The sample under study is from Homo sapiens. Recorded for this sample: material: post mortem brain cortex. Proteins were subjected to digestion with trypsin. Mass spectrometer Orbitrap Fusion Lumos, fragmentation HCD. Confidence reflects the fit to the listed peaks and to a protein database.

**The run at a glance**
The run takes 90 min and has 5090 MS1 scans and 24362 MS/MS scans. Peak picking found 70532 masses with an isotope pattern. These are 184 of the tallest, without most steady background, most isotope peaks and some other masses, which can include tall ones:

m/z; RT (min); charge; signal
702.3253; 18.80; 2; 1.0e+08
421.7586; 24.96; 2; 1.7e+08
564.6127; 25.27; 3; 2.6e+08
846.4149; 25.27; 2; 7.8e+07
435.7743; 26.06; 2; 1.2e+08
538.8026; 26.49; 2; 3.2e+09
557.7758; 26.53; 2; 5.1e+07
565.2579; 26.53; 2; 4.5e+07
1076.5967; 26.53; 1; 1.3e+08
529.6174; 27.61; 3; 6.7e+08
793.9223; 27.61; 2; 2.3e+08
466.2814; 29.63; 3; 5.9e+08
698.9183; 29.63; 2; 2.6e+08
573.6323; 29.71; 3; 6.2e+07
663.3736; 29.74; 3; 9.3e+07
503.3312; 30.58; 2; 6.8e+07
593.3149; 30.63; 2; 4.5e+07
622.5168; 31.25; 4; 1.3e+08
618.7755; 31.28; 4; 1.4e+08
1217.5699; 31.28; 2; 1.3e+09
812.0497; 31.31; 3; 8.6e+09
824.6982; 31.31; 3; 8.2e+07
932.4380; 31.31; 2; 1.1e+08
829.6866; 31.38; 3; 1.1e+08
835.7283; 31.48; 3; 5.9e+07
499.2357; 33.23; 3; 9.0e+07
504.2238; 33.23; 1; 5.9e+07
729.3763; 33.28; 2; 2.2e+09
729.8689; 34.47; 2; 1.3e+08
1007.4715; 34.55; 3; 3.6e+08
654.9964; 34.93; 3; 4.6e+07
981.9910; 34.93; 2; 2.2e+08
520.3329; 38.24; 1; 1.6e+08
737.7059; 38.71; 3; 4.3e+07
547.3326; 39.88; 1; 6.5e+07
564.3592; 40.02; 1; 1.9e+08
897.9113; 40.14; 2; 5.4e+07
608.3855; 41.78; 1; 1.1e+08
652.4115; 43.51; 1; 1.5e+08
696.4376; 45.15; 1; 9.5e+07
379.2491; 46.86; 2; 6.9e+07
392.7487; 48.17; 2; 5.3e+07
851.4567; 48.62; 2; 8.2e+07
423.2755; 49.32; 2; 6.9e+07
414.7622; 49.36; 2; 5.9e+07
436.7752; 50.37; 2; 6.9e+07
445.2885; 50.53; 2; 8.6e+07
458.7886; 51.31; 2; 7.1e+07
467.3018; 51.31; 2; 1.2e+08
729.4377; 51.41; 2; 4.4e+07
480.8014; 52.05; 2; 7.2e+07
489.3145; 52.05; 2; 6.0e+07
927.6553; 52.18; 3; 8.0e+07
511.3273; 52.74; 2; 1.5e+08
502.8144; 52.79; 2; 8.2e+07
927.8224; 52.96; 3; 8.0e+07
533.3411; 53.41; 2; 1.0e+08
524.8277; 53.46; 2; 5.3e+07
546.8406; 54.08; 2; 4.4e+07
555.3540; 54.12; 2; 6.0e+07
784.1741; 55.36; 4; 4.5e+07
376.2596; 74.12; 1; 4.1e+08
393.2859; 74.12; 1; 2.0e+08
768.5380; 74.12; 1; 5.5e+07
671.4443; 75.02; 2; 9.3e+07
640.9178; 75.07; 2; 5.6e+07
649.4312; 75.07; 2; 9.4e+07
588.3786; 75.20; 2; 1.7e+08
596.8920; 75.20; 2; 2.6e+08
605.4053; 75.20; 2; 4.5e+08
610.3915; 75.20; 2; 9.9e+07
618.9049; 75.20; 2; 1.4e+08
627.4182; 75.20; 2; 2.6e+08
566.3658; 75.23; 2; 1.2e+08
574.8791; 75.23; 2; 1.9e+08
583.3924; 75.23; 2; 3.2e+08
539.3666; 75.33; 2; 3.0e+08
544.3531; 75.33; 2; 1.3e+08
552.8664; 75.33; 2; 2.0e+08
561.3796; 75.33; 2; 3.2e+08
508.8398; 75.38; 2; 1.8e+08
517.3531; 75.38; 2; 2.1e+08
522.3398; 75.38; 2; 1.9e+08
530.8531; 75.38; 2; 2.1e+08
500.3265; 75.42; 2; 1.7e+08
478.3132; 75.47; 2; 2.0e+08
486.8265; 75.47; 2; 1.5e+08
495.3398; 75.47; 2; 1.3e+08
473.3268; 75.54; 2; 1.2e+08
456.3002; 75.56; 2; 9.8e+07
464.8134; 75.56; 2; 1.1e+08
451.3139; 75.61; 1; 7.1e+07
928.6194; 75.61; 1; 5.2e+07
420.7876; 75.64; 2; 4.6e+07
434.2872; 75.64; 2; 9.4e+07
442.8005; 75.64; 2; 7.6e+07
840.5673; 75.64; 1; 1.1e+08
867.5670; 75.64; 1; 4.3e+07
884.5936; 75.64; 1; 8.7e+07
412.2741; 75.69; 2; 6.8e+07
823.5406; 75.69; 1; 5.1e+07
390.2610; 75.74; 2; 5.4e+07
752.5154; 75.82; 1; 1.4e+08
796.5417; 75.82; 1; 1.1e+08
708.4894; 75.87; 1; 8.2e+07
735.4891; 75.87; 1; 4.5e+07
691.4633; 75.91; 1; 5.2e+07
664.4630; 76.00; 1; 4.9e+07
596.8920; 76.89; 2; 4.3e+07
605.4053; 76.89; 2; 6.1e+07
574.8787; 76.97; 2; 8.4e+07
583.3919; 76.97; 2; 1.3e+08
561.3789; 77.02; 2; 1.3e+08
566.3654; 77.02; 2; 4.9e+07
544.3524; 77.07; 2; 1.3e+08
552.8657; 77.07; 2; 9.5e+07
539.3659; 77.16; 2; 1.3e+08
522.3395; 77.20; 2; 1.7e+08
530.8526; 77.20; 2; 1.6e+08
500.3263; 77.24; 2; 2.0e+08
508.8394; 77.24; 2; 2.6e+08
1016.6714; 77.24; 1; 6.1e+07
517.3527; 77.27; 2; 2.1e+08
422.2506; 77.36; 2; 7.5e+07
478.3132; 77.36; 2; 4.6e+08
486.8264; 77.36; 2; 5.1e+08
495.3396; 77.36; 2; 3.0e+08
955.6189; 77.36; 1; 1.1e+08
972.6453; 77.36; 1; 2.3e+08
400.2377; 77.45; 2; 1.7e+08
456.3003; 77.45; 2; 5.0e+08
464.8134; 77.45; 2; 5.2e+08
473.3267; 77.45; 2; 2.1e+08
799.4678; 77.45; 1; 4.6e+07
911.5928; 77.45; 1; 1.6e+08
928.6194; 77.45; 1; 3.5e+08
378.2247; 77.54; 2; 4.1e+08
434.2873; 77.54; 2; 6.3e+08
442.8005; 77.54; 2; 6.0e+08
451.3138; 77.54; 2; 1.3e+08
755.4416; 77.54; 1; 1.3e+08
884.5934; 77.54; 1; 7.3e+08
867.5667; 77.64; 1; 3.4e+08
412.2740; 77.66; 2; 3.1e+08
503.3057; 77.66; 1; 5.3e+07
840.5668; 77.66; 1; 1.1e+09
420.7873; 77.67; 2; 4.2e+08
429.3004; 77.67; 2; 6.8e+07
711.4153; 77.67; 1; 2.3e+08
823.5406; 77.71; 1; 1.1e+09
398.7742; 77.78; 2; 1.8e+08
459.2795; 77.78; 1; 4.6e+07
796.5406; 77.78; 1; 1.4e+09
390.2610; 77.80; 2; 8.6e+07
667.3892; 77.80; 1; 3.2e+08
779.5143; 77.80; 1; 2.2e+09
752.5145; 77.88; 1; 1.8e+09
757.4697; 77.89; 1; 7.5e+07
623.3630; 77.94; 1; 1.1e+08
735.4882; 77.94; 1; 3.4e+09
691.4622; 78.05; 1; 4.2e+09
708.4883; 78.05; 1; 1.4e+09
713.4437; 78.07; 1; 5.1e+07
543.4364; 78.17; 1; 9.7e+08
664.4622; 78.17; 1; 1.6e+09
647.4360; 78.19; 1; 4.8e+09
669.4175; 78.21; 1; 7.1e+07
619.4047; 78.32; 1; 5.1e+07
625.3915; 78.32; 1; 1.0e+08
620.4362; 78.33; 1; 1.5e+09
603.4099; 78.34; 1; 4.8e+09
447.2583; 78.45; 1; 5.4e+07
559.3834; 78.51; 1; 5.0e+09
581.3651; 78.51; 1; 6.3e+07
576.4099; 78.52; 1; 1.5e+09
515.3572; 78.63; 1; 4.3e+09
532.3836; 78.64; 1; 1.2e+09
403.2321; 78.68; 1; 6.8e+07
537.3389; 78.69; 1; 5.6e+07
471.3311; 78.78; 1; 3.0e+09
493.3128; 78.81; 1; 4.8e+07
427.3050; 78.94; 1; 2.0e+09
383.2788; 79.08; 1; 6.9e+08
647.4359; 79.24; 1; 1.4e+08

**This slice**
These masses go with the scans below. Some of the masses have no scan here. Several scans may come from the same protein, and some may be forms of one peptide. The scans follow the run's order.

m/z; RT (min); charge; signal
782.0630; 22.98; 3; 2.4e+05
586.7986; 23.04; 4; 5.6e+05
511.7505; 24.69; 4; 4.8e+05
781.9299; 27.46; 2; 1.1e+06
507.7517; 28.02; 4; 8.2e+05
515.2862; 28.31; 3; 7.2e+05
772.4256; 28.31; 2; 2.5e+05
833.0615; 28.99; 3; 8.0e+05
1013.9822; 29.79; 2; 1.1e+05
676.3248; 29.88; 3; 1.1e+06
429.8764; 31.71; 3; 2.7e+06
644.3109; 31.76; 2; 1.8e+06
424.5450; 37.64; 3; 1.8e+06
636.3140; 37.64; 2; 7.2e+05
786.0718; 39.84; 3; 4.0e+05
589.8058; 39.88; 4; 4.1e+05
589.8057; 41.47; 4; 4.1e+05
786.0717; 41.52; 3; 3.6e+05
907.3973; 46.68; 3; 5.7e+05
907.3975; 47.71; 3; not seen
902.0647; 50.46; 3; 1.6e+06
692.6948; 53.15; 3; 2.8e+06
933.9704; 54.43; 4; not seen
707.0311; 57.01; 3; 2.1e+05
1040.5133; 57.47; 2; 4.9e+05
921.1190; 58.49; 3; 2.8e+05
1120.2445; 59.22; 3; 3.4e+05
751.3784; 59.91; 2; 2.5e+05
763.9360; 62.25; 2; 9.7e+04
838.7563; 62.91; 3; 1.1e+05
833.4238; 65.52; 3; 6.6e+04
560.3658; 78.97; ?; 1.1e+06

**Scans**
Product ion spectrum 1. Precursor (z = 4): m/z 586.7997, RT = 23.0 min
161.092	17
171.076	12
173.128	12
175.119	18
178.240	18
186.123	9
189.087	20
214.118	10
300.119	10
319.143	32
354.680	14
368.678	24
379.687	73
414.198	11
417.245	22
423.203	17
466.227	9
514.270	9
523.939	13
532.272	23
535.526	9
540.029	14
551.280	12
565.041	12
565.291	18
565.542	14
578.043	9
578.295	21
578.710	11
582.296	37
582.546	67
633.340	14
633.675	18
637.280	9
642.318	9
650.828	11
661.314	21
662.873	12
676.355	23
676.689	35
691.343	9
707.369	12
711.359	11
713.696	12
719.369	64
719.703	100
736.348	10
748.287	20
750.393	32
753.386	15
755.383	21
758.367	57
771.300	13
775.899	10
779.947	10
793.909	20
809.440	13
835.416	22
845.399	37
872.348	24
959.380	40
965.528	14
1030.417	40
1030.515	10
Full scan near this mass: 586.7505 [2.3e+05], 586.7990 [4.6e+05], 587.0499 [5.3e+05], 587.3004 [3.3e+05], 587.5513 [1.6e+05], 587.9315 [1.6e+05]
Rank 1: NRHNDVVPTM[Oxidation]AQGVIEYKEK
Match confidence: 0.90
Alternative assignments: nothing close
Source protein: [Pyruvate dehydrogenase (acetyl-transferring)] kinase isozyme 3, mitochondrial (PDK3, Q15120)
Fragment ions: 319.143 (b5++), 368.678 (b6++), 582.296 (prec-H2O++++), 582.546 (prec-NH3++++), 637.280 (b5+), 736.348 (b6+), 755.383 (y13++), 809.440 (y6+), 835.416 (b7+), 965.528 (y8+)

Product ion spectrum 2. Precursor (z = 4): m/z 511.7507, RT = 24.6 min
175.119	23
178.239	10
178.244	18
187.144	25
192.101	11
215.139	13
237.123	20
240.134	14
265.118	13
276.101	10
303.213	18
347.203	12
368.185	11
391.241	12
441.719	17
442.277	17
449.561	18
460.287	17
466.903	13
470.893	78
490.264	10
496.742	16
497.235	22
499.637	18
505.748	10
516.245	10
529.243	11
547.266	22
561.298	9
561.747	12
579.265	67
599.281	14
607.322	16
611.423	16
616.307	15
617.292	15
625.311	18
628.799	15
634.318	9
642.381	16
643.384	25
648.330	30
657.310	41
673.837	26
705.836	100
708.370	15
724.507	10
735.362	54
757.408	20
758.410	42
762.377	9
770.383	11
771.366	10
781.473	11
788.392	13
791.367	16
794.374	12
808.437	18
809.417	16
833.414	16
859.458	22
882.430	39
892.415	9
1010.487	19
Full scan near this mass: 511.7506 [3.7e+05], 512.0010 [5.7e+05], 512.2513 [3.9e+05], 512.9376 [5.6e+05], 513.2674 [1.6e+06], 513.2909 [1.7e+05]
Rank 1: QKFETPGVM[Oxidation]QFSSEEKR
Match confidence: 0.99
Alternative assignments: nothing close
Source protein: 2-oxoglutarate dehydrogenase-like, mitochondrial (OGDHL, Q9ULD0)
Fragment ions: 175.119 (y1+), 240.134 (b2-NH3+), 276.101 (int M[Oxidation]Q), 303.213 (y2+), 368.185 (y6++), 441.719 (y7++), 470.893 (y12+++), 496.742 (y8-H2O++), 497.235 (y8-NH3++), 505.748 (y8++), 516.245 (b4-NH3+), 529.243 (int PGVM[Oxidation]Q), 547.266 (y9-CH4SO++), 561.298 (y4+), 579.265 (y9++), 616.307 (b5-H2O+), 617.292 (b5-NH3+), 625.311 (y11-CH4SO++), 628.799 (y10++), 634.318 (b5+), 648.330 (y5+), 657.310 (y11++), 673.837 (y12-CH4SO++), 705.836 (y12++), 735.362 (y6+), 770.383 (b7-H2O+), 771.366 (b7-NH3+), 788.392 (b7+), 882.430 (y7+), 1010.487 (y8+)
Likely co-fragmented peptide: KLKGAILTTM[Oxidation]LATR (3+), giving 347.203 (y3+), 460.287 (y4+), 607.322 (y5+), 611.423 (b6+), 708.370 (y6+), 724.507 (b7+), 809.417 (y7+)

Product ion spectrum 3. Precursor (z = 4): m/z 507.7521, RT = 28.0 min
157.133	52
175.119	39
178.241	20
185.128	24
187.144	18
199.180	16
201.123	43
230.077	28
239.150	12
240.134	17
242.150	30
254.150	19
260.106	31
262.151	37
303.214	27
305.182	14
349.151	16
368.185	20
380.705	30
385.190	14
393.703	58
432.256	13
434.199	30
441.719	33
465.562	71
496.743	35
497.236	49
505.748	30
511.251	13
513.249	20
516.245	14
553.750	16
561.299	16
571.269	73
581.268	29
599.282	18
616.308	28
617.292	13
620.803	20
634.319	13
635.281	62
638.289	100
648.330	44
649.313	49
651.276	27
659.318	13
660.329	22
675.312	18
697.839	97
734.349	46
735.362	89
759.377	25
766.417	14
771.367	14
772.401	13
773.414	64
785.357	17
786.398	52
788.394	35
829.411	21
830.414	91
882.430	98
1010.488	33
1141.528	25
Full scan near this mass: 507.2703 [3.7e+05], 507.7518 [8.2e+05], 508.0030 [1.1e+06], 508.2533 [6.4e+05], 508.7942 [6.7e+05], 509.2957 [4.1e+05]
Against scan 2, this peptide measures about 15.99 Da lighter. Recurring here: scan 2's y4+, y5+, y6+, y6++, y7+, y7++, y8+ and y8++. Shifted by that mass, divided by the ion's charge: scan 2's y9++ to 571.269, y10++ to 620.803, y11++ to 649.313, y12++ to 697.839, y12+++ to 465.562.
Rank 1: QKFETPGVMQFSSEEKR
Match confidence: 0.99
Alternative assignments: nothing close
Source protein: 2-oxoglutarate dehydrogenase-like, mitochondrial (OGDHL, Q9ULD0)
Fragment ions: 175.119 (y1+), 239.150 (b2-H2O+), 240.134 (b2-NH3+), 254.150 (int PGV), 260.106 (int MQ), 303.214 (y2+), 368.185 (y6++), 385.190 (int PGVM), 432.256 (y3+), 441.719 (y7++), 465.562 (y12+++), 496.743 (y8-H2O++), 497.236 (y8-NH3++), 505.748 (y8++), 513.249 (int PGVMQ), 516.245 (b4-NH3+), 561.299 (y4+), 571.269 (y9++), 616.308 (b5-H2O+), 617.292 (b5-NH3+), 620.803 (y10++), 634.319 (b5+), 648.330 (y5+), 649.313 (y11++), 697.839 (y12++), 734.349 (b13++), 735.362 (y6+), 771.367 (b7-NH3+), 788.394 (b7+), 882.430 (y7+), 1010.488 (y8+), 1141.528 (y9+)

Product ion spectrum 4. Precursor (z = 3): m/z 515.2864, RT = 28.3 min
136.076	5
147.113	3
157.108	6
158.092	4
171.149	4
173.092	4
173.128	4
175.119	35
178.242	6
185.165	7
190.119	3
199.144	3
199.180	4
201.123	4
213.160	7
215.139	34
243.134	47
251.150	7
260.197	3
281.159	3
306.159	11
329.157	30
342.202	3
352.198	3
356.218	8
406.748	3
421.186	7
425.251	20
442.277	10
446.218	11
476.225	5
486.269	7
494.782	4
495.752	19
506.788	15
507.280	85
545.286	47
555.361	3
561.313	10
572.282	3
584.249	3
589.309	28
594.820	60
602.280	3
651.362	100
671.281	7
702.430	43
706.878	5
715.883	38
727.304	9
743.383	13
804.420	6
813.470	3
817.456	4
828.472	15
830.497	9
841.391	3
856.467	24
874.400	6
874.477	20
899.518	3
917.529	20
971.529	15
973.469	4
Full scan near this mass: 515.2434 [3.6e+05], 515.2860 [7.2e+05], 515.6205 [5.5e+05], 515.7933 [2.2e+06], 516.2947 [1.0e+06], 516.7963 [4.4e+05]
Rank 1: IEIVVVGTGDRTER
Match confidence: 0.99
Alternative assignments: nothing close
Source protein: NADH dehydrogenase [ubiquinone] 1 alpha subcomplex assembly factor 3 (NDUFAF3, Q9BU61)
Fragment ions: 157.108 (y1-H2O+), 158.092 (y1-NH3+), 171.149 (int VV-CO), 175.119 (y1+), 185.165 (int IV-CO), 199.144 (int VV), 213.160 (int IV), 215.139 (a2+), 243.134 (b2+), 281.159 (y4++), 329.157 (int GDR), 342.202 (int EIV), 356.218 (b3+), 446.218 (y8++), 495.752 (y9++), 545.286 (y10++), 561.313 (y4+), 594.820 (y11++), 651.362 (y12++), 706.878 (y13-H2O++), 715.883 (y13++), 874.400 (y8-NH3+), 973.469 (y9-NH3+)

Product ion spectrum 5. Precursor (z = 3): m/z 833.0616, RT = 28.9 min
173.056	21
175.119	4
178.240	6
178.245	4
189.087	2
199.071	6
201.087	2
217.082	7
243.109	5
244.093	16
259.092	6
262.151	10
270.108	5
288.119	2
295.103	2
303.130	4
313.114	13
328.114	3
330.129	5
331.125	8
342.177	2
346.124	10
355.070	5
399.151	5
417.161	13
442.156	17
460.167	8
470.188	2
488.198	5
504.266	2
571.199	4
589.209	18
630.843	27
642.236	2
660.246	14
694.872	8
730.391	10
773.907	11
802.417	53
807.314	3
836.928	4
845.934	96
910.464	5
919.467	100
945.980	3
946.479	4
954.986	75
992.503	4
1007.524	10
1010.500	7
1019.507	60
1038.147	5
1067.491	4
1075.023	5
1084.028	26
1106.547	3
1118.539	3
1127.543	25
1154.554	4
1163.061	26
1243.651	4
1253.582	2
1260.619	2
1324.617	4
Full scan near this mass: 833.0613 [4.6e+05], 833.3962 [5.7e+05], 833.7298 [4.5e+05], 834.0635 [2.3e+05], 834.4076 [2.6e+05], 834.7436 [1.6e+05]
Rank 1: [Carbamyl]-EASEEAFSGSAQPRPPSVVHESR
Match confidence: 0.90
Alternative assignments: nothing close
Source protein: 2-oxoglutarate dehydrogenase-like, mitochondrial (OGDHL, Q9ULD0)
Fragment ions: 173.056 (b1+), 175.119 (y1+), 189.087 (int SE-CO), 199.071 (int SE-H2O), 201.087 (int EA), 217.082 (int SE), 244.093 (b2+), 259.092 (int EE), 262.151 (y2+), 270.108 (int ASE-H2O), 288.119 (int ASE), 303.130 (a3+), 313.114 (b3-H2O+), 328.114 (int SEE-H2O), 330.129 (int EEA), 331.125 (b3+), 346.124 (int SEE), 417.161 (int ASEE), 442.156 (b4-H2O+), 460.167 (b4+), 504.266 (y9++), 571.199 (b5-H2O+), 589.209 (b5+), 630.843 (y11++), 642.236 (b6-H2O+), 660.246 (b6+), 694.872 (y12++), 730.391 (y13++), 773.907 (y14++), 802.417 (y15++), 807.314 (b7+), 836.928 (y16-H2O++), 845.934 (y16++), 910.464 (y8+), 919.467 (y17++), 945.980 (y18-H2O++), 946.479 (y18-NH3++), 954.986 (y18++), 1007.524 (y9+), 1010.500 (y19-H2O++), 1019.507 (y19++), 1075.023 (y20-H2O++), 1084.028 (y20++), 1127.543 (y21++), 1154.554 (y22-NH3++), 1163.061 (y22++), 1243.651 (y11-NH3+)

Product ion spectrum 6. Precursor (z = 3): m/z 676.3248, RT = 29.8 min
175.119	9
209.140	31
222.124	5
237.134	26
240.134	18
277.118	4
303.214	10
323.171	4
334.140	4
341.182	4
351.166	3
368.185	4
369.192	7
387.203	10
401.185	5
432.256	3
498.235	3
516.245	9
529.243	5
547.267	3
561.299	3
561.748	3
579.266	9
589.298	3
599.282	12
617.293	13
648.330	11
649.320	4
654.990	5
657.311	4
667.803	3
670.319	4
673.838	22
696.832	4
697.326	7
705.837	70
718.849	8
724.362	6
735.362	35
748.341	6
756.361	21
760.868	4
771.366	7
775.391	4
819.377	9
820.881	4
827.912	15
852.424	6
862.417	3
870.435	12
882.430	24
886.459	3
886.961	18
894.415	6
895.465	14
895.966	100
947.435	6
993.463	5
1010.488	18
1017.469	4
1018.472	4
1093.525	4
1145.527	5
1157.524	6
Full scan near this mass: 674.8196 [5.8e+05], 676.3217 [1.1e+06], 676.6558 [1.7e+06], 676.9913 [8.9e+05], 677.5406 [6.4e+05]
Compared with scan 2, this peptide measures about 17.02 Da lighter. Recurring here: scan 2's y5+, y6+, y6++, y7+, y8+, y9++, y11++ and y12++. Shifted by that mass: that scan's b5+ to 617.293, b7+ to 771.366.
Rank 1: [Gln->pyro-Glu]-QKFETPGVM[Oxidation]QFSSEEKR
Match confidence: 0.99
Alternative assignments: nothing close
Source protein: 2-oxoglutarate dehydrogenase-like, mitochondrial (OGDHL, Q9ULD0)
Fragment ions: 175.119 (y1+), 222.124 (b2-H2O+), 240.134 (b2+), 277.118 (int FE), 303.214 (y2+), 368.185 (y6++), 369.192 (b3-H2O+), 387.203 (b3+), 401.185 (int PGVM[Oxidation]), 432.256 (y3+), 498.235 (b4-H2O+), 516.245 (b4+), 529.243 (int PGVM[Oxidation]Q), 547.267 (y9-CH4SO++), 561.299 (y4+), 579.266 (y9++), 589.298 (a5+), 599.282 (b5-H2O+), 617.293 (b5+), 648.330 (y5+), 654.990 (prec-CH4SO+++), 657.311 (y11++), 670.319 (prec-H2O+++), 673.838 (y12-CH4SO++), 696.832 (y12-H2O++), 705.837 (y12++), 724.362 (y13-CH4SO++), 735.362 (y6+), 756.361 (y13++), 771.366 (b7+), 820.881 (y14++), 852.424 (b8-H2O+), 862.417 (y15-CH4SO++), 870.435 (b8+), 882.430 (y7+), 894.415 (y15++), 993.463 (y8-NH3+), 1010.488 (y8+), 1017.469 (b9+), 1018.472 (b9+ iso1), 1093.525 (y9-CH4SO+), 1145.527 (b10+), 1157.524 (y9+)

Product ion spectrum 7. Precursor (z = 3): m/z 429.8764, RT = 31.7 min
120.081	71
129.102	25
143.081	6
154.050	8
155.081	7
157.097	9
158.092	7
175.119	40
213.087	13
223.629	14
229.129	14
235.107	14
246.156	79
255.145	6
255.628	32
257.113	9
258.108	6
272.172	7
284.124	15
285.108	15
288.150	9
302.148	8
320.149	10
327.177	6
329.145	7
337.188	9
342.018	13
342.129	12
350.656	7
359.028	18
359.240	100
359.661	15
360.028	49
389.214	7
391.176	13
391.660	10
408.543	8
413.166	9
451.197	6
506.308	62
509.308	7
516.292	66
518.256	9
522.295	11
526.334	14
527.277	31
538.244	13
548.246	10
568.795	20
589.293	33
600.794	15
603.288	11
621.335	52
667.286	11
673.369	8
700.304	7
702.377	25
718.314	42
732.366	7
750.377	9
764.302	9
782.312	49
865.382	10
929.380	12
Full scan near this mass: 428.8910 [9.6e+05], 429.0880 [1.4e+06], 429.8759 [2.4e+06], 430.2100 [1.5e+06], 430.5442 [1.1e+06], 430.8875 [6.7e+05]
Rank 1: SM[Oxidation]RFEDFLAR
Match confidence: 0.99
Alternative assignments: nothing close
Source protein: 2-oxoglutarate dehydrogenase-like, mitochondrial (OGDHL, Q9ULD0)
Fragment ions: 120.081 (imm. F), 158.092 (y1-NH3+), 175.119 (y1+), 229.129 (y2-NH3+), 246.156 (y2+), 327.177 (b3-CH4SO+), 359.240 (y3+), 391.176 (b3+), 391.660 (b6++), 408.543 (prec-CH4SO+++), 506.308 (y4+), 527.277 (y8++), 538.244 (b4+), 548.246 (b9-H2O++), 568.795 (y9-CH4SO++), 600.794 (y9++), 603.288 (b5-CH4SO+), 621.335 (y5+), 667.286 (b5+), 718.314 (b6-CH4SO+), 732.366 (y6-H2O+), 750.377 (y6+), 764.302 (b6-H2O+), 782.312 (b6+), 865.382 (b7-CH4SO+), 929.380 (b7+)

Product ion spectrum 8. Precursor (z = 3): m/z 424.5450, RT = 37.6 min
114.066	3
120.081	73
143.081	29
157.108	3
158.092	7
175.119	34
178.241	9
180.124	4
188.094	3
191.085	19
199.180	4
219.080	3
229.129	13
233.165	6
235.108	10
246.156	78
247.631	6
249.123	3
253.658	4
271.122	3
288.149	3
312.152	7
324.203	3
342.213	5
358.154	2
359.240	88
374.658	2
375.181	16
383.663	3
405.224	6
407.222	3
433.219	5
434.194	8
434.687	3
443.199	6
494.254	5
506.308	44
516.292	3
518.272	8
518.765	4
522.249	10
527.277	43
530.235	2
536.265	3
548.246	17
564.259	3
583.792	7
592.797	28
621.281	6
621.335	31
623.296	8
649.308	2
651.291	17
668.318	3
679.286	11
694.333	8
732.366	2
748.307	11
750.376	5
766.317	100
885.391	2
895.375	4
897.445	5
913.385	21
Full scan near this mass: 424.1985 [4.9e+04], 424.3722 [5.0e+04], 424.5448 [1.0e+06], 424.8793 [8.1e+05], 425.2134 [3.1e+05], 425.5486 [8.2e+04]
Compared with scan 7, the neutral mass is about 15.99 Da lighter. The peaks in common include scan 7's y1+, y2+, y3+, y4+, y5+, y6+ and y8++. Moved by the same mass, divided by the ion's charge: that scan's b3+ to 375.181, b4+ to 522.249, b5+ to 651.291, b6+ to 766.317, b6++ to 383.663.
Rank 1: SMRFEDFLAR
Match confidence: 0.99
Alternative assignments: nothing close
Source protein: 2-oxoglutarate dehydrogenase-like, mitochondrial (OGDHL, Q9ULD0)
Fragment ions: 120.081 (imm. F), 157.108 (y1-H2O+), 158.092 (y1-NH3+), 175.119 (y1+), 180.124 (y3++), 188.094 (b3++), 191.085 (a2+), 219.080 (b2+), 229.129 (y2-NH3+), 246.156 (y2+), 253.658 (y4++), 288.149 (int MR), 342.213 (y3-NH3+), 358.154 (b3-NH3+), 359.240 (y3+), 374.658 (b6-H2O++), 375.181 (b3+), 383.663 (b6++), 433.219 (int RFE), 494.254 (a4+), 506.308 (y4+), 518.272 (y8-H2O++), 518.765 (y8-NH3++), 522.249 (b4+), 527.277 (y8++), 548.246 (int RFED), 564.259 (int MRFE), 583.792 (y9-H2O++), 592.797 (y9++), 621.335 (y5+), 623.296 (a5+), 651.291 (b5+), 732.366 (y6-H2O+), 748.307 (b6-H2O+), 750.376 (y6+), 766.317 (b6+), 885.391 (a7+), 895.375 (b7-H2O+), 897.445 (y7+), 913.385 (b7+)

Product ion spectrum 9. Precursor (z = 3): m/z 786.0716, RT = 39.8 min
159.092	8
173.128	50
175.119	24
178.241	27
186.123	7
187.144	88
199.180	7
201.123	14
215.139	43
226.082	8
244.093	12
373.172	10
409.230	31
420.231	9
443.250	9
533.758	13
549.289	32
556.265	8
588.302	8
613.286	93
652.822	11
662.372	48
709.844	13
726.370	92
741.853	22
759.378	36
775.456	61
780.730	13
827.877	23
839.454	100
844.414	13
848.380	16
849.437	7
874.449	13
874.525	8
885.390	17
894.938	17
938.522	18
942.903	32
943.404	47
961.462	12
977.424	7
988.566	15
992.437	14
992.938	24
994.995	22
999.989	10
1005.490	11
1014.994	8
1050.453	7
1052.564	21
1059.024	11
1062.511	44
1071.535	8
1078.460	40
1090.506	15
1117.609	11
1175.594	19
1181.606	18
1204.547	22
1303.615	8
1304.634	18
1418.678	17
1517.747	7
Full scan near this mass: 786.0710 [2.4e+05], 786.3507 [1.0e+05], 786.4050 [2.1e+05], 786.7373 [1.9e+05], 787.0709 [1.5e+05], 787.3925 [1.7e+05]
Rank 1: TIIDKSSEMGIENVILGM[Oxidation]PHR
Match confidence: 0.99
Alternative assignments: nothing close
Source protein: 2-oxoglutarate dehydrogenase-like, mitochondrial (OGDHL, Q9ULD0)
Fragment ions: 175.119 (y1+), 187.144 (a2+), 215.139 (b2+), 226.082 (int EN-H2O), 244.093 (int EN), 409.230 (y3+), 420.231 (y7++), 443.250 (b4+), 549.289 (y5-CH4SO+), 556.265 (y4+), 588.302 (b11++), 613.286 (y5+), 652.822 (b12++), 662.372 (y6-CH4SO+), 709.844 (b13++), 726.370 (y6+), 759.378 (b14++), 775.456 (y7-CH4SO+), 839.454 (y7+), 874.449 (b8+), 874.525 (y8-CH4SO+), 938.522 (y8+), 988.566 (y9-CH4SO+), 1005.490 (b9+), 1014.994 (y18++), 1052.564 (y9+), 1062.511 (b10+), 1071.535 (y19++), 1117.609 (y10-CH4SO+), 1175.594 (b11+), 1181.606 (y10+), 1304.634 (b12+), 1418.678 (b13+), 1517.747 (b14+)

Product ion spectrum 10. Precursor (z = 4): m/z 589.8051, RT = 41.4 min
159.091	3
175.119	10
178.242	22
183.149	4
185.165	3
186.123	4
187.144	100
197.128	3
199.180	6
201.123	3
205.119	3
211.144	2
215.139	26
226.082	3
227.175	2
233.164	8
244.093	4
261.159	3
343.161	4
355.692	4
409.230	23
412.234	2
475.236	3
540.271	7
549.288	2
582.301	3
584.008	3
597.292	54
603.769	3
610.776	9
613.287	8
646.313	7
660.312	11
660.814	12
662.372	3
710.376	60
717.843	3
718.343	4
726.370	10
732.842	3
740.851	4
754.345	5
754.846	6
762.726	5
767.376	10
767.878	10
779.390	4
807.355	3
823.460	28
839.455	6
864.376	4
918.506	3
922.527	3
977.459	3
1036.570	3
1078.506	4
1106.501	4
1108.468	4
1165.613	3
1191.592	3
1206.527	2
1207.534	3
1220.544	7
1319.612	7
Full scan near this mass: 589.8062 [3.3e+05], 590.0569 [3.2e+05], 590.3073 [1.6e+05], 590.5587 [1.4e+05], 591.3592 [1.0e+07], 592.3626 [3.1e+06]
The same neutral mass as scan 9, at another charge, but 2 min later. A modification may sit on another residue here, which would move the fragments between the two sites. The peaks in common include scan 9's b2+, y1+ and y3+.
Rank 1: TIIDKSSEM[Oxidation]GIENVILGMPHR
Match confidence: 0.99
Alternative assignments: nothing close
Source protein: 2-oxoglutarate dehydrogenase-like, mitochondrial (OGDHL, Q9ULD0)
Fragment ions: 175.119 (y1+), 187.144 (a2+), 197.128 (b2-H2O+), 199.180 (int II-CO), 205.119 (y3++), 215.139 (b2+), 226.082 (int EN-H2O), 227.175 (int II), 244.093 (int EN), 343.161 (int ENV), 355.692 (y6++), 409.230 (y3+), 412.234 (y7++), 540.271 (y4+), 597.292 (y5+), 660.814 (b12++), 710.376 (y6+), 717.843 (b13++), 718.343 (b13++ iso1), 767.376 (b14++), 767.878 (b14++ iso1), 823.460 (y7+), 922.527 (y8+), 1036.570 (y9+), 1078.506 (b10+), 1165.613 (y10+), 1191.592 (b11+)

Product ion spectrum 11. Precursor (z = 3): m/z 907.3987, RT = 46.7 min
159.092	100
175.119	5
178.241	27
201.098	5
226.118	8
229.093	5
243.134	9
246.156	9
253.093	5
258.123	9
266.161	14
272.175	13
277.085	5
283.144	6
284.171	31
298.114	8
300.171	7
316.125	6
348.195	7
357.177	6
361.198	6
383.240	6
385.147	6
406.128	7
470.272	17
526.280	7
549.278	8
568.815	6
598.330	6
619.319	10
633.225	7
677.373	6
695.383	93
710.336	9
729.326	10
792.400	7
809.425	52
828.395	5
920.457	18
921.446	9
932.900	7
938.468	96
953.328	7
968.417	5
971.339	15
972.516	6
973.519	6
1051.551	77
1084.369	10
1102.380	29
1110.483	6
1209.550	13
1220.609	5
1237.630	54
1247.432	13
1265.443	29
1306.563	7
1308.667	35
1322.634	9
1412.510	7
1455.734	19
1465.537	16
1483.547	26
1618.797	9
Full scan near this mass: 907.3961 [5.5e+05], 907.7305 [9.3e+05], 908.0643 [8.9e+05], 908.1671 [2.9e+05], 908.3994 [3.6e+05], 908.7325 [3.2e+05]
Rank 1: GGGGSSYM[Oxidation]EEMYFAWLENPQSVHK
Match confidence: 0.98
Alternative assignments: nothing close
Source protein: 2-oxoglutarate dehydrogenase-like, mitochondrial (OGDHL, Q9ULD0)
Fragment ions: 159.092 (imm. W), 201.098 (a4+), 226.118 (int PQ), 229.093 (b4+), 243.134 (int LE), 258.123 (int AW), 266.161 (y2-H2O+), 272.175 (int WL-CO), 277.085 (int M[Oxidation]E), 284.171 (y2+), 298.114 (b5-H2O+), 300.171 (int WL), 316.125 (b5+), 348.195 (y6++), 357.177 (int LEN), 383.240 (y3+), 385.147 (b6-H2O+), 406.128 (int M[Oxidation]EE), 470.272 (y4+), 526.280 (y9++), 549.278 (int PQSVH), 598.330 (y5+), 619.319 (y10++), 677.373 (y6-H2O+), 695.383 (y6+), 792.400 (y7-NH3+), 809.425 (y7+), 920.457 (y8-H2O+), 921.446 (y8-NH3+), 938.468 (y8+), 953.328 (b10-H2O+), 971.339 (b10+), 1051.551 (y9+), 1084.369 (b11-H2O+), 1102.380 (b11+), 1220.609 (y10-NH3+), 1237.630 (y10+), 1247.432 (b12-H2O+), 1265.443 (b12+), 1308.667 (y11+), 1412.510 (b13+), 1455.734 (y12+), 1465.537 (b14-H2O+), 1483.547 (b14+), 1618.797 (y13+)

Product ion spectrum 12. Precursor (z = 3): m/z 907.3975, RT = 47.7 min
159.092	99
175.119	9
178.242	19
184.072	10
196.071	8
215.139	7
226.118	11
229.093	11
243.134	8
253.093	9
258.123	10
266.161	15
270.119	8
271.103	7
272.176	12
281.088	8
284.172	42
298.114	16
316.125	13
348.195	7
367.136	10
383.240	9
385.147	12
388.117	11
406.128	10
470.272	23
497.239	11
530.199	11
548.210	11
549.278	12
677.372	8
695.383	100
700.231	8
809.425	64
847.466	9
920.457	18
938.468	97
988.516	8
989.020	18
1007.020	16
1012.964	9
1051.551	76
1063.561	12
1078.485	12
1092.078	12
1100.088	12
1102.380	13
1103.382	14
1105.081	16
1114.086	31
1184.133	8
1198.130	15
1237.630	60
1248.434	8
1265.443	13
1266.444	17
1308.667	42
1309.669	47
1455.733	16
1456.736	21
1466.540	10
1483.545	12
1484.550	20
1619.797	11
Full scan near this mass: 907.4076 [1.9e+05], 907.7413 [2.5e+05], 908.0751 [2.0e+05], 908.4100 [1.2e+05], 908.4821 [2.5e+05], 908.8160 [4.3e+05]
The same precursor as scan 11. Recurring here: that scan's y6+, y6++, y7+, y8+, y9+, y10+, y11+ and y12+.
Rank 1: GGGGSSYM[Oxidation]EEMYFAWLENPQSVHK
Match confidence: 0.50
Alternative assignments: GGGGSSYMEEM[Oxidation]YFAWLENPQSVHK (prob. 0.45)
The fragments leave the site open.
Source protein: 2-oxoglutarate dehydrogenase-like, mitochondrial (OGDHL, Q9ULD0)
Fragment ions for the leading candidate: 159.092 (imm. W), 215.139 (int LE-CO), 226.118 (int PQ), 229.093 (b4+), 243.134 (int LE), 258.123 (int AW), 266.161 (y2-H2O+), 284.172 (y2+), 298.114 (b5-H2O+), 316.125 (b5+), 348.195 (y6++), 383.240 (y3+), 385.147 (b6-H2O+), 388.117 (int M[Oxidation]EE-H2O), 406.128 (int M[Oxidation]EE), 470.272 (y4+), 548.210 (b7-H2O+), 549.278 (int PQSVH), 677.372 (y6-H2O+), 695.383 (y6+), 809.425 (y7+), 920.457 (y8-H2O+), 938.468 (y8+), 1051.551 (y9+), 1102.380 (b11+), 1103.382 (b11+ iso1), 1237.630 (y10+), 1265.443 (b12+), 1266.444 (b12+ iso1), 1308.667 (y11+), 1309.669 (y11+ iso1), 1455.733 (y12+), 1456.736 (y12+ iso1), 1483.545 (b14+), 1484.550 (b14+ iso1)

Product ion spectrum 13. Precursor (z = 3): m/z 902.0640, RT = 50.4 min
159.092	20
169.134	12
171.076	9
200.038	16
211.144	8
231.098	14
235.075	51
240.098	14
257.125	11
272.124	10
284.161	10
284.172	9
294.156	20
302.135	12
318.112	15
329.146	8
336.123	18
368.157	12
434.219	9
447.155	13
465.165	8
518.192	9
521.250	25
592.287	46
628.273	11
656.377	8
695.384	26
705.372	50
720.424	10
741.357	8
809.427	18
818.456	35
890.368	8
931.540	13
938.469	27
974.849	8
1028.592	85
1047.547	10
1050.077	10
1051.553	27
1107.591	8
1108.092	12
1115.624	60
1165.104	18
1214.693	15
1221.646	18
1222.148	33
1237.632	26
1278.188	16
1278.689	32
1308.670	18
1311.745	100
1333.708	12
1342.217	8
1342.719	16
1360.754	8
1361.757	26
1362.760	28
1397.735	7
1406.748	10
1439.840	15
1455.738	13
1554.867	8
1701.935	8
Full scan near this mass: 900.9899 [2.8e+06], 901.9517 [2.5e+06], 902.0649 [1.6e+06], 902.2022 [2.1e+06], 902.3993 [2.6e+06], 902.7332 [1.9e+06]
Relative to scan 11, the neutral mass is about 16.00 Da lighter. The peaks in common include scan 11's y2+, y6+, y7+, y8+, y9+, y10+, y11+ and y12+.
Rank 1: GGGGSSYMEEMYFAWLENPQSVHK
Match confidence: 0.90
Alternative assignments: nothing close
Source protein: 2-oxoglutarate dehydrogenase-like, mitochondrial (OGDHL, Q9ULD0)
Fragment ions: 159.092 (imm. W), 284.172 (y2+), 695.384 (y6+), 809.427 (y7+), 938.469 (y8+), 1051.553 (y9+), 1237.632 (y10+), 1308.670 (y11+), 1455.738 (y12+)

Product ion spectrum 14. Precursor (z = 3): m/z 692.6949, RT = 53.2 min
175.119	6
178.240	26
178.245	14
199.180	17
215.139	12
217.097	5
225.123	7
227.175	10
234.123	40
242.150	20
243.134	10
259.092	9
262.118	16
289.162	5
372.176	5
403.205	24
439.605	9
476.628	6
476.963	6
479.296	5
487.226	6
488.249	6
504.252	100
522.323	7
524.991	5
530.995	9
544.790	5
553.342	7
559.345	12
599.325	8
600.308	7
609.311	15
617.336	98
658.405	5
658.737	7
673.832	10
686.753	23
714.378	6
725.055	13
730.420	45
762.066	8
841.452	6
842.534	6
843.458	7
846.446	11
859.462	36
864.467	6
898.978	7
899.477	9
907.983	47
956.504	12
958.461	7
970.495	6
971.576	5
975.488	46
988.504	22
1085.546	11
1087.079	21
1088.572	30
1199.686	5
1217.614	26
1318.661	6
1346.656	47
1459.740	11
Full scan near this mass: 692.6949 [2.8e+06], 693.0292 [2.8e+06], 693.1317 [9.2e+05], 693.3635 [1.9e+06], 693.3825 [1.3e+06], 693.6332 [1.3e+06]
Rank 1: NFSLRLDELEELLTNNR
Match confidence: 0.99
Alternative assignments: nothing close
Source protein: NADH dehydrogenase [ubiquinone] iron-sulfur protein 2, mitochondrial (NDUFS2, O75306)
Fragment ions: 175.119 (y1+), 199.180 (int LL-CO), 215.139 (int LT), 225.123 (int EL-H2O), 227.175 (int LL), 234.123 (a2+), 243.134 (int EL), 259.092 (int EE), 262.118 (b2+), 289.162 (y2+), 372.176 (int ELE), 403.205 (y3+), 487.226 (y4-NH3+), 488.249 (b8++), 504.252 (y4+), 544.790 (b9++), 599.325 (y5-H2O+), 600.308 (y5-NH3+), 609.311 (b10++), 617.336 (y5+), 673.832 (b11++), 730.420 (y6+), 841.452 (y7-H2O+), 846.446 (b7+), 859.462 (y7+), 864.467 (y14++), 898.978 (y15-H2O++), 899.477 (y15-NH3++), 907.983 (y15++), 958.461 (b8-NH3+), 970.495 (y8-H2O+), 975.488 (b8+), 988.504 (y8+), 1088.572 (b9+), 1217.614 (b10+), 1318.661 (a11+), 1346.656 (b11+), 1459.740 (b12+)

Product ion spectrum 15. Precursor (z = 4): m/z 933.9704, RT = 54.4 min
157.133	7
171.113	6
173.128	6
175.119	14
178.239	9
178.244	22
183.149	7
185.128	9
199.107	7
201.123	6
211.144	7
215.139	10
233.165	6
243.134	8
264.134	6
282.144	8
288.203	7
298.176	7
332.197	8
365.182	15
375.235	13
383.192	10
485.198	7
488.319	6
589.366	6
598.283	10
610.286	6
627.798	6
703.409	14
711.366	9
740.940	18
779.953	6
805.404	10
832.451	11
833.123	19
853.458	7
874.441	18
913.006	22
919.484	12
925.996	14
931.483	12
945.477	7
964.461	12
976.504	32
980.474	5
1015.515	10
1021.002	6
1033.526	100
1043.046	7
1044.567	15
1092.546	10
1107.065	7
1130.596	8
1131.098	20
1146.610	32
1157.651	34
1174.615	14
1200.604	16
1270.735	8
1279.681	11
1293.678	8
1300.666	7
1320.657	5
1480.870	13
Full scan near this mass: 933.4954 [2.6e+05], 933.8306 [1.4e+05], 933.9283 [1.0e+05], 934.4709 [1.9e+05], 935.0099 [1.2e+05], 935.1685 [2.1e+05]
Rank 1: LAFYDLQEADLDKEFQLPTTTFIGGSENTLSLR
Match confidence: 0.99
Alternative assignments: nothing close
Source protein: 2-oxoglutarate dehydrogenase-like, mitochondrial (OGDHL, Q9ULD0)
Fragment ions: 157.133 (a2+), 175.119 (y1+), 185.128 (b2+), 288.203 (y2+), 332.197 (b3+), 375.235 (y3+), 488.319 (y4+), 589.366 (y5+), 610.286 (b5+), 703.409 (y6+), 832.451 (y7+), 919.484 (y8+), 976.504 (y9+), 980.474 (b8+), 1015.515 (y10-H2O+), 1033.526 (y10+), 1146.610 (y11+), 1293.678 (y12+)

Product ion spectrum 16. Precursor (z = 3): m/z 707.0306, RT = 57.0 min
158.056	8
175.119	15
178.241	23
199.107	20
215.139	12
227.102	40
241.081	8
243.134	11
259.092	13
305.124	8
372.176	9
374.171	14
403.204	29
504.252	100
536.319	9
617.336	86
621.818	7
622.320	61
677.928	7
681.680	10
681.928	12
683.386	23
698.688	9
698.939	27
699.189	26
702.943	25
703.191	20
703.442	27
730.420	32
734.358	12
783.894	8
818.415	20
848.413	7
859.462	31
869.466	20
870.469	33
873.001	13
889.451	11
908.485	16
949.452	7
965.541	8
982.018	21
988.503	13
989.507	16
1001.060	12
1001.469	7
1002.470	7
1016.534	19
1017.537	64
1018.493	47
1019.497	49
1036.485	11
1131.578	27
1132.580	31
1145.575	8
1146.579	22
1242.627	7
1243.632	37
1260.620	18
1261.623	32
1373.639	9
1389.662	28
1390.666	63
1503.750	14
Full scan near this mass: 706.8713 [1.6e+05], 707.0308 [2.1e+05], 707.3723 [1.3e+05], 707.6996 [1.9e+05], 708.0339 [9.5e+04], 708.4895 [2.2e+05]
Against scan 14, the neutral mass is about 43.01 Da heavier. Recurring here: that scan's y1+, y3+, y4+, y5+, y6+, y7+ and y8+. Shifted by that mass: scan 14's b2+ to 305.124, b7+ to 889.451, b8+ to 1018.493, b9+ to 1131.578, b10+ to 1260.620.
Rank 1: [Carbamyl]-NFSLRLDELEELLTNNR
Match confidence: 0.85
Alternative assignments: anything else (prob. 0.15)
Source protein: NADH dehydrogenase [ubiquinone] iron-sulfur protein 2, mitochondrial (NDUFS2, O75306)
Fragment ions: 158.056 (b1+), 175.119 (y1+), 305.124 (b2+), 372.176 (int ELE), 403.204 (y3+), 504.252 (y4+), 617.336 (y5+), 730.420 (y6+), 859.462 (y7+), 889.451 (b7+), 988.503 (y8+), 1001.469 (b8-NH3+), 1002.470 (b8-NH3+ iso1), 1018.493 (b8+), 1019.497 (b8+ iso1), 1131.578 (b9+), 1132.580 (b9+ iso1), 1260.620 (b10+), 1389.662 (b11+)

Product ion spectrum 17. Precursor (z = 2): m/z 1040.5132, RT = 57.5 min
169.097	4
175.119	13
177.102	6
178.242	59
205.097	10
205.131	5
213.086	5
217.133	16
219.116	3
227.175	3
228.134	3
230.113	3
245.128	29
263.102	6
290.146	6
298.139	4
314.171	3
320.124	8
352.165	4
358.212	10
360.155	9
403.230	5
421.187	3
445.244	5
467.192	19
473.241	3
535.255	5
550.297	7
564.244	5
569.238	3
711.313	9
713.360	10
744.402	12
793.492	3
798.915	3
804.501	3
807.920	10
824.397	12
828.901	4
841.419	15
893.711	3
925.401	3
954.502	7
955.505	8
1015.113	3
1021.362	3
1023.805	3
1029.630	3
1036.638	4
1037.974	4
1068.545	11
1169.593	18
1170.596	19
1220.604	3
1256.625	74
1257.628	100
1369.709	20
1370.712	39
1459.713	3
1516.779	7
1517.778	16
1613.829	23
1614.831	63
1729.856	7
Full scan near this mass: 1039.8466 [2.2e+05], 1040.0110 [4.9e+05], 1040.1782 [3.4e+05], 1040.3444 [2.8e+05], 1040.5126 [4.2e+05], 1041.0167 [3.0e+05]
Rank 1: FGFDPFISTNIQYFLDR
Match confidence: 0.99
Alternative assignments: nothing close
Source protein: [Pyruvate dehydrogenase (acetyl-transferring)] kinase isozyme 3, mitochondrial (PDK3, Q15120)
Fragment ions: 175.119 (y1+), 177.102 (a2+), 205.097 (b2+), 290.146 (y2+), 320.124 (int GFD), 352.165 (b3+), 358.212 (int PFI), 360.155 (int FDP), 403.230 (y3+), 445.244 (int PFIS), 467.192 (b4+), 473.241 (int DPFI), 550.297 (y4+), 564.244 (b5+), 711.313 (b6+), 713.360 (y5+), 824.397 (b7+), 841.419 (y6+), 954.502 (y7+), 955.505 (y7+ iso1), 1068.545 (y8+), 1169.593 (y9+), 1170.596 (y9+ iso1), 1256.625 (y10+), 1257.628 (y10+ iso1), 1369.709 (y11+), 1516.779 (y12+), 1613.829 (y13+)

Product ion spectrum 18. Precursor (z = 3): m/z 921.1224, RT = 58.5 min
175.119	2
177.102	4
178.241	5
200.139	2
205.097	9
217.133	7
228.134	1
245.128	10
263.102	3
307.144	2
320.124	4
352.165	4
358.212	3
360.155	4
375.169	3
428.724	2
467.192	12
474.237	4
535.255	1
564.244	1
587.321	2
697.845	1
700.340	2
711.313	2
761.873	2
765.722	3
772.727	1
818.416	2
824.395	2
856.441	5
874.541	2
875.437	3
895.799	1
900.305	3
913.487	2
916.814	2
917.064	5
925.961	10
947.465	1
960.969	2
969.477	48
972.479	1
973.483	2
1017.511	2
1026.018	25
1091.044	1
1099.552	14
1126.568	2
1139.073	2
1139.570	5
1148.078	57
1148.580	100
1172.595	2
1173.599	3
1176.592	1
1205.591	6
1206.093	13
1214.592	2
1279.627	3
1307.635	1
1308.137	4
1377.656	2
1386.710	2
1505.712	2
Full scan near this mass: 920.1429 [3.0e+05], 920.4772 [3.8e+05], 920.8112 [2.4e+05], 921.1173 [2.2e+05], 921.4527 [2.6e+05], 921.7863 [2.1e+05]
Relative to scan 17, this peptide measures about 681.33 Da heavier. Shared peaks include that scan's b2+, b3+, b4+, b5+, b6+, b7+ and y1+.
Rank 1: FGFDPFISTNIQYFLDRFYTNR
Match confidence: 0.99
Alternative assignments: nothing close
Source protein: [Pyruvate dehydrogenase (acetyl-transferring)] kinase isozyme 3, mitochondrial (PDK3, Q15120)
Fragment ions: 175.119 (y1+), 177.102 (a2+), 205.097 (b2+), 217.133 (int PF-CO), 245.128 (int PF), 263.102 (int FD), 320.124 (int GFD), 352.165 (b3+), 358.212 (int PFI), 360.155 (int FDP), 428.724 (y6++), 467.192 (b4+), 564.244 (b5+), 697.845 (y10++), 700.340 (y5+), 711.313 (b6+), 761.873 (y11++), 818.416 (y12++), 824.395 (b7+), 856.441 (y6+), 875.437 (y13++), 925.961 (y14++), 960.969 (y15-NH3++), 969.477 (y15++), 1017.511 (y16-NH3++), 1026.018 (y16++), 1091.044 (y17-NH3++), 1099.552 (y17++), 1139.073 (y18-H2O++), 1139.570 (y18-NH3++), 1148.078 (y18++), 1148.580 (y18++ iso1), 1205.591 (y19++), 1206.093 (y19++ iso1), 1214.592 (y9-NH3+), 1307.635 (y21++), 1308.137 (y21++ iso1), 1377.656 (y10-NH3+), 1505.712 (y11-NH3+)
Likely co-fragmented peptide: NIM[Oxidation]VIPDLYLNAGGVTVSYFEWLK (3+), giving 228.134 (b2+), 375.169 (b3+), 474.237 (b4+), 587.321 (b5+), 972.479 (y7+), 1172.595 (y9+)

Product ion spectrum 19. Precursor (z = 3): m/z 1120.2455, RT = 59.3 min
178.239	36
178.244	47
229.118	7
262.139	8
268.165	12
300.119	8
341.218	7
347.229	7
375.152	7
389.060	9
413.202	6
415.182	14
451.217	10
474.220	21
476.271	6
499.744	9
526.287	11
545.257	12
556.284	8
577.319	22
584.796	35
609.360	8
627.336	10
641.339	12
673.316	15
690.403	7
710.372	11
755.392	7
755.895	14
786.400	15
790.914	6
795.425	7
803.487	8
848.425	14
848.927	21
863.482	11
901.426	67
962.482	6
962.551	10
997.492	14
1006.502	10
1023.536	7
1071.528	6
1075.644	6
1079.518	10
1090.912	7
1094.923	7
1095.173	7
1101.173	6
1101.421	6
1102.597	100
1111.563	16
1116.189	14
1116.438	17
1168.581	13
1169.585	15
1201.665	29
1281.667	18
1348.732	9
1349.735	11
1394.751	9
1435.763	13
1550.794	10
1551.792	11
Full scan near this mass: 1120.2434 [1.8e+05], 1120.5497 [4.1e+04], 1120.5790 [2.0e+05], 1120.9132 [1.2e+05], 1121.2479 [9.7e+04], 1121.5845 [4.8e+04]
Rank 1: [Carbamyl]-GHHVAQLDPLGILDADLDSFVPSDLITTIDK
Match confidence: 0.85
Alternative assignments: anything else (prob. 0.15)
Source protein: 2-oxoglutarate dehydrogenase-like, mitochondrial (OGDHL, Q9ULD0)
Fragment ions: 229.118 (int LD), 262.139 (y2+), 268.165 (int PLG), 300.119 (int PSD), 375.152 (b3+), 413.202 (int PSDL), 415.182 (int LDAD), 451.217 (b8++), 474.220 (b4+), 476.271 (y4+), 499.744 (b9++), 526.287 (int PSDLI), 545.257 (b5+), 556.284 (b10++), 577.319 (y5+), 584.796 (b11++), 609.360 (int PLGILD), 627.336 (int PSDLIT), 641.339 (b12++), 673.316 (b6+), 690.403 (y6+), 755.392 (b14++), 786.400 (b7+), 790.914 (b15++), 803.487 (y7+), 848.425 (b16++), 848.927 (b16++ iso1), 901.426 (b8+), 962.482 (b18++), 997.492 (b19-NH3++), 1102.597 (y10+), 1111.563 (b10+), 1168.581 (b11+), 1169.585 (b11+ iso1), 1201.665 (y11+), 1281.667 (b12+), 1348.732 (y12+), 1349.735 (y12+ iso1), 1394.751 (b13+), 1435.763 (y13+), 1550.794 (y14+), 1551.792 (y14+ iso1)

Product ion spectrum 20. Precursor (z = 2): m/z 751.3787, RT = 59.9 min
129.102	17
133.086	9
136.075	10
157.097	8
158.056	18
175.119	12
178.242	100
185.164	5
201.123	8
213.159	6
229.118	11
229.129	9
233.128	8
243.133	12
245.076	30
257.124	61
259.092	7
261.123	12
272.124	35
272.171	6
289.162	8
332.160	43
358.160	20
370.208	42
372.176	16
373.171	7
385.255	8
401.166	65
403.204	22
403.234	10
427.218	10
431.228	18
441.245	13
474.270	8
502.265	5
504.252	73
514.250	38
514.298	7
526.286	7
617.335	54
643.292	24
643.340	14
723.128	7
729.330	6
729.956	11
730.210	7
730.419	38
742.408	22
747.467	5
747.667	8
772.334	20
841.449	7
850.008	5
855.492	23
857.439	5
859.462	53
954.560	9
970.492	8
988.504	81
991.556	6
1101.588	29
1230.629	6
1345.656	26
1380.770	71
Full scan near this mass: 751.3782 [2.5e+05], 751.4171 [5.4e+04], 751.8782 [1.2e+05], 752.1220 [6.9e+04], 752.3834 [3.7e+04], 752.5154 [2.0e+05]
Compared with scan 16, this peptide measures about 617.33 Da lighter. Recurring here: that scan's y1+, y3+, y4+, y5+, y6+, y7+ and y8+. Moved by the same mass: that scan's b7+ to 272.124 (b2+ here), b8+ to 401.166 (b3+ here), b9+ to 514.250 (b4+ here), b10+ to 643.292 (b5+ here), b11+ to 772.334 (b6+ here).
Rank 1: [Carbamyl]-LDELEELLTNNR
Match confidence: 0.90
Alternative assignments: nothing close
Source protein: NADH dehydrogenase [ubiquinone] iron-sulfur protein 2, mitochondrial (NDUFS2, O75306)
Fragment ions: 129.102 (a1+), 157.097 (b1+), 175.119 (y1+), 243.133 (int EL), 245.076 (int DE), 259.092 (int EE), 272.124 (b2+), 289.162 (y2+), 358.160 (int DEL), 372.176 (int ELE), 373.171 (a3+), 401.166 (b3+), 403.204 (y3+), 504.252 (y4+), 514.250 (b4+), 617.335 (y5+), 643.292 (b5+), 730.419 (y6+), 772.334 (b6+), 841.449 (y7-H2O+), 859.462 (y7+), 970.492 (y8-H2O+), 988.504 (y8+), 1101.588 (y9+), 1230.629 (y10+), 1345.656 (y11+)

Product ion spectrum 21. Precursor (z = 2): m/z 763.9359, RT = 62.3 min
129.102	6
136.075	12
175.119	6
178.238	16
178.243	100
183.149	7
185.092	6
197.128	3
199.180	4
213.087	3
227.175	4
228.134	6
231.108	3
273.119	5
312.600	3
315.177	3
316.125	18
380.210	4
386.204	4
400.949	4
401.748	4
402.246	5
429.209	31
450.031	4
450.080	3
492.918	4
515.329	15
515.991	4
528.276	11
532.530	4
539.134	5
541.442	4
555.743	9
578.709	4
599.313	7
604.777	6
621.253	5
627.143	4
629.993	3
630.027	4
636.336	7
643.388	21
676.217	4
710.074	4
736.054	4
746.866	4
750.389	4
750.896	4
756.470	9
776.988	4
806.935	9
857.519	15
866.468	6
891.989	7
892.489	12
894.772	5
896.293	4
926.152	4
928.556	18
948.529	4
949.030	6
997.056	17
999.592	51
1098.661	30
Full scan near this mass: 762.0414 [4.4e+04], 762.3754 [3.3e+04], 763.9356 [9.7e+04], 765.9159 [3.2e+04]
Rank 1: [Carbamyl]-SANLVAATLGAILNR
Match confidence: 0.85
Alternative assignments: anything else (prob. 0.15)
Source protein: Hexokinase-1 (HK1, P19367)
Fragment ions: 175.119 (y1+), 199.180 (int IL-CO), 227.175 (int IL), 228.134 (int NL), 316.125 (b3+), 402.246 (y3+), 429.209 (b4+), 515.329 (y4+), 528.276 (b5+), 599.313 (b6+), 643.388 (y6+), 756.470 (y7+), 857.519 (y8+), 866.468 (b9-H2O+), 928.556 (y9+), 999.592 (y10+), 1098.661 (y11+)

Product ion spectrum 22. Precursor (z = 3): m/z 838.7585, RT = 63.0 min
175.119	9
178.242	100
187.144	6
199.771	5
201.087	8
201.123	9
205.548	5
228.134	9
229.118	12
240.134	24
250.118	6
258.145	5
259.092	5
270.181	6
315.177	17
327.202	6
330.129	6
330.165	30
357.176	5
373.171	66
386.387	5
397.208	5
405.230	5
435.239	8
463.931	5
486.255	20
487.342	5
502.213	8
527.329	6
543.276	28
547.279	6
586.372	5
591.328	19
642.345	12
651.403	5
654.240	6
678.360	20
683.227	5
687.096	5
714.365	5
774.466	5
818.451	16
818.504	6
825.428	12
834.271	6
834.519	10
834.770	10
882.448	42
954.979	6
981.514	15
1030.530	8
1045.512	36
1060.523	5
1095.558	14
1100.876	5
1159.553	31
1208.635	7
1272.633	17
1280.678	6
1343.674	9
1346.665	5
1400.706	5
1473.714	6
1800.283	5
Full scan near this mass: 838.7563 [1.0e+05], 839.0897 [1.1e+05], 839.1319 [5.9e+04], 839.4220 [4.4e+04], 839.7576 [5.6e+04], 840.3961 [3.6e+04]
Rank 1: [Carbamyl]-TIDIGVVTAEEALNYGFSGVM[Oxidation]LR
Match confidence: 0.90
Alternative assignments: nothing close
Source protein: NADH dehydrogenase [ubiquinone] iron-sulfur protein 2, mitochondrial (NDUFS2, O75306)
Fragment ions: 175.119 (y1+), 201.087 (int AE), 201.123 (int VT), 228.134 (int LN), 229.118 (int ID), 240.134 (b2-H2O+), 258.145 (b2+), 259.092 (int EE), 270.181 (int IGV), 330.129 (int AEE), 373.171 (b3+), 435.239 (y3+), 486.255 (b4+), 527.329 (y5-CH4SO+), 543.276 (b5+), 591.328 (y5+), 642.345 (b6+), 678.360 (y6+), 818.451 (y8-CH4SO+), 825.428 (y7+), 882.448 (y8+), 981.514 (y9-CH4SO+), 1045.512 (y9+), 1095.558 (y10-CH4SO+), 1159.553 (y10+), 1208.635 (y11-CH4SO+), 1272.633 (y11+), 1343.674 (y12+)

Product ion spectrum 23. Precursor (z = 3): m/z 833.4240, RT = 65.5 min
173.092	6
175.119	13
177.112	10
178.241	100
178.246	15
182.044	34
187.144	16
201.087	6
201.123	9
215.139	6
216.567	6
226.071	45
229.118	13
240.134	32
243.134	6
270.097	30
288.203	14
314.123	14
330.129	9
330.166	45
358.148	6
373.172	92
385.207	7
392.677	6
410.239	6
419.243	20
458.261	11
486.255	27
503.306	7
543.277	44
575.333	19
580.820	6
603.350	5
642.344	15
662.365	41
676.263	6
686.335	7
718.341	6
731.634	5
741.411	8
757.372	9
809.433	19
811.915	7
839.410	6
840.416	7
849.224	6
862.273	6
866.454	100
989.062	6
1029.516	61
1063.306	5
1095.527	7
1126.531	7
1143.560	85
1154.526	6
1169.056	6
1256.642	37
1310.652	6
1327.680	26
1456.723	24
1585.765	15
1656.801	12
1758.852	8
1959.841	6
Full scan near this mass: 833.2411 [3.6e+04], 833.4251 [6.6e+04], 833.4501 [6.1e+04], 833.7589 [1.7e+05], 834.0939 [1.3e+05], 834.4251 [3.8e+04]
Relative to scan 22, the neutral mass is about 16.00 Da lighter. Shared peaks include that scan's b3+, b4+, b5+, b6+ and y1+. Shifted by that mass: scan 22's y3+ to 419.243, y5+ to 575.333, y6+ to 662.365, y7+ to 809.433, y8+ to 866.454.
Rank 1: [Carbamyl]-TIDIGVVTAEEALNYGFSGVMLR
Match confidence: 0.85
Alternative assignments: anything else (prob. 0.15)
Source protein: NADH dehydrogenase [ubiquinone] iron-sulfur protein 2, mitochondrial (NDUFS2, O75306)
Fragment ions: 173.092 (int TA), 175.119 (y1+), 201.087 (int AE), 201.123 (int VT), 229.118 (int ID), 240.134 (b2-H2O+), 288.203 (y2+), 330.129 (int AEE), 373.172 (b3+), 385.207 (int DIGV), 419.243 (y3+), 458.261 (a4+), 486.255 (b4+), 543.277 (b5+), 575.333 (y5+), 642.344 (b6+), 662.365 (y6+), 741.411 (b7+), 809.433 (y7+), 866.454 (y8+), 1029.516 (y9+), 1126.531 (y10-NH3+), 1143.560 (y10+), 1256.642 (y11+), 1310.652 (y12-NH3+), 1327.680 (y12+), 1456.723 (y13+), 1585.765 (y14+), 1656.801 (y15+)

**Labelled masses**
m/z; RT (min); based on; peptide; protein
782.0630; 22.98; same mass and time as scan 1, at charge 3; NRHNDVVPTM[Oxidation]AQGVIEYKEK; PDK3
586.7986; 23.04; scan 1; NRHNDVVPTM[Oxidation]AQGVIEYKEK; PDK3
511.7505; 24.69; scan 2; QKFETPGVM[Oxidation]QFSSEEKR; OGDHL
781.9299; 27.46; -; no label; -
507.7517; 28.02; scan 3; QKFETPGVMQFSSEEKR; OGDHL
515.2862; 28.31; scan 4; IEIVVVGTGDRTER; NDUFAF3
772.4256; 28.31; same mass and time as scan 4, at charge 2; IEIVVVGTGDRTER; NDUFAF3
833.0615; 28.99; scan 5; [Carbamyl]-EASEEAFSGSAQPRPPSVVHESR; OGDHL
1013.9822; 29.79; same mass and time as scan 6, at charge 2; [Gln->pyro-Glu]-QKFETPGVM[Oxidation]QFSSEEKR; OGDHL
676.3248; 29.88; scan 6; [Gln->pyro-Glu]-QKFETPGVM[Oxidation]QFSSEEKR; OGDHL
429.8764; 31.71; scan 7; SM[Oxidation]RFEDFLAR; OGDHL
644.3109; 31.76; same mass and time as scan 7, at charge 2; SM[Oxidation]RFEDFLAR; OGDHL
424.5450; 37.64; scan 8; SMRFEDFLAR; OGDHL
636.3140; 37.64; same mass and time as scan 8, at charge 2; SMRFEDFLAR; OGDHL
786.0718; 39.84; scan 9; TIIDKSSEMGIENVILGM[Oxidation]PHR; OGDHL
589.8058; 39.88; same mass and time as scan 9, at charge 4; TIIDKSSEMGIENVILGM[Oxidation]PHR; OGDHL
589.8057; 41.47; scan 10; TIIDKSSEM[Oxidation]GIENVILGMPHR; OGDHL
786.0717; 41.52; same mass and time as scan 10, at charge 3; TIIDKSSEM[Oxidation]GIENVILGMPHR; OGDHL
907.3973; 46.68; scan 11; GGGGSSYM[Oxidation]EEMYFAWLENPQSVHK; OGDHL
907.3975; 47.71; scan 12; GGGGSSYM[Oxidation]EEMYFAWLENPQSVHK (site uncertain); OGDHL
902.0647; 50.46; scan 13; GGGGSSYMEEMYFAWLENPQSVHK; OGDHL
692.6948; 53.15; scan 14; NFSLRLDELEELLTNNR; NDUFS2
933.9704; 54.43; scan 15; LAFYDLQEADLDKEFQLPTTTFIGGSENTLSLR; OGDHL
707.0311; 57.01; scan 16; [Carbamyl]-NFSLRLDELEELLTNNR; NDUFS2
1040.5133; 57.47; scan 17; FGFDPFISTNIQYFLDR; PDK3
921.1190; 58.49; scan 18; FGFDPFISTNIQYFLDRFYTNR; PDK3
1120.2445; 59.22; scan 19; [Carbamyl]-GHHVAQLDPLGILDADLDSFVPSDLITTIDK; OGDHL
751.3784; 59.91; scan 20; [Carbamyl]-LDELEELLTNNR; NDUFS2
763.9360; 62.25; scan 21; [Carbamyl]-SANLVAATLGAILNR; HK1
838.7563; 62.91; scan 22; [Carbamyl]-TIDIGVVTAEEALNYGFSGVM[Oxidation]LR; NDUFS2
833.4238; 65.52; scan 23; [Carbamyl]-TIDIGVVTAEEALNYGFSGVMLR; NDUFS2
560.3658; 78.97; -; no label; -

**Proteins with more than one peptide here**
- Scans 1, 17 and 18: 3 peptides of [Pyruvate dehydrogenase (acetyl-transferring)] kinase isozyme 3, mitochondrial (PDK3, Q15120). These scans cover residues 117-158 of its 406 residues.
- Scans 2, 3, 5, 6, 7, 8, 9, 10, 11, 12, 13, 15 and 19: 7 peptides of 2-oxoglutarate dehydrogenase-like, mitochondrial (OGDHL, Q9ULD0). These scans cover residues 45-68, 76-98, 128-191, 223-239, 248-257 and 279-299 of its 1010 residues.
- Scans 14, 16, 20, 22 and 23: 3 peptides of NADH dehydrogenase [ubiquinone] iron-sulfur protein 2, mitochondrial (NDUFS2, O75306). These scans cover residues 250-266 and 272-294 of its 463 residues.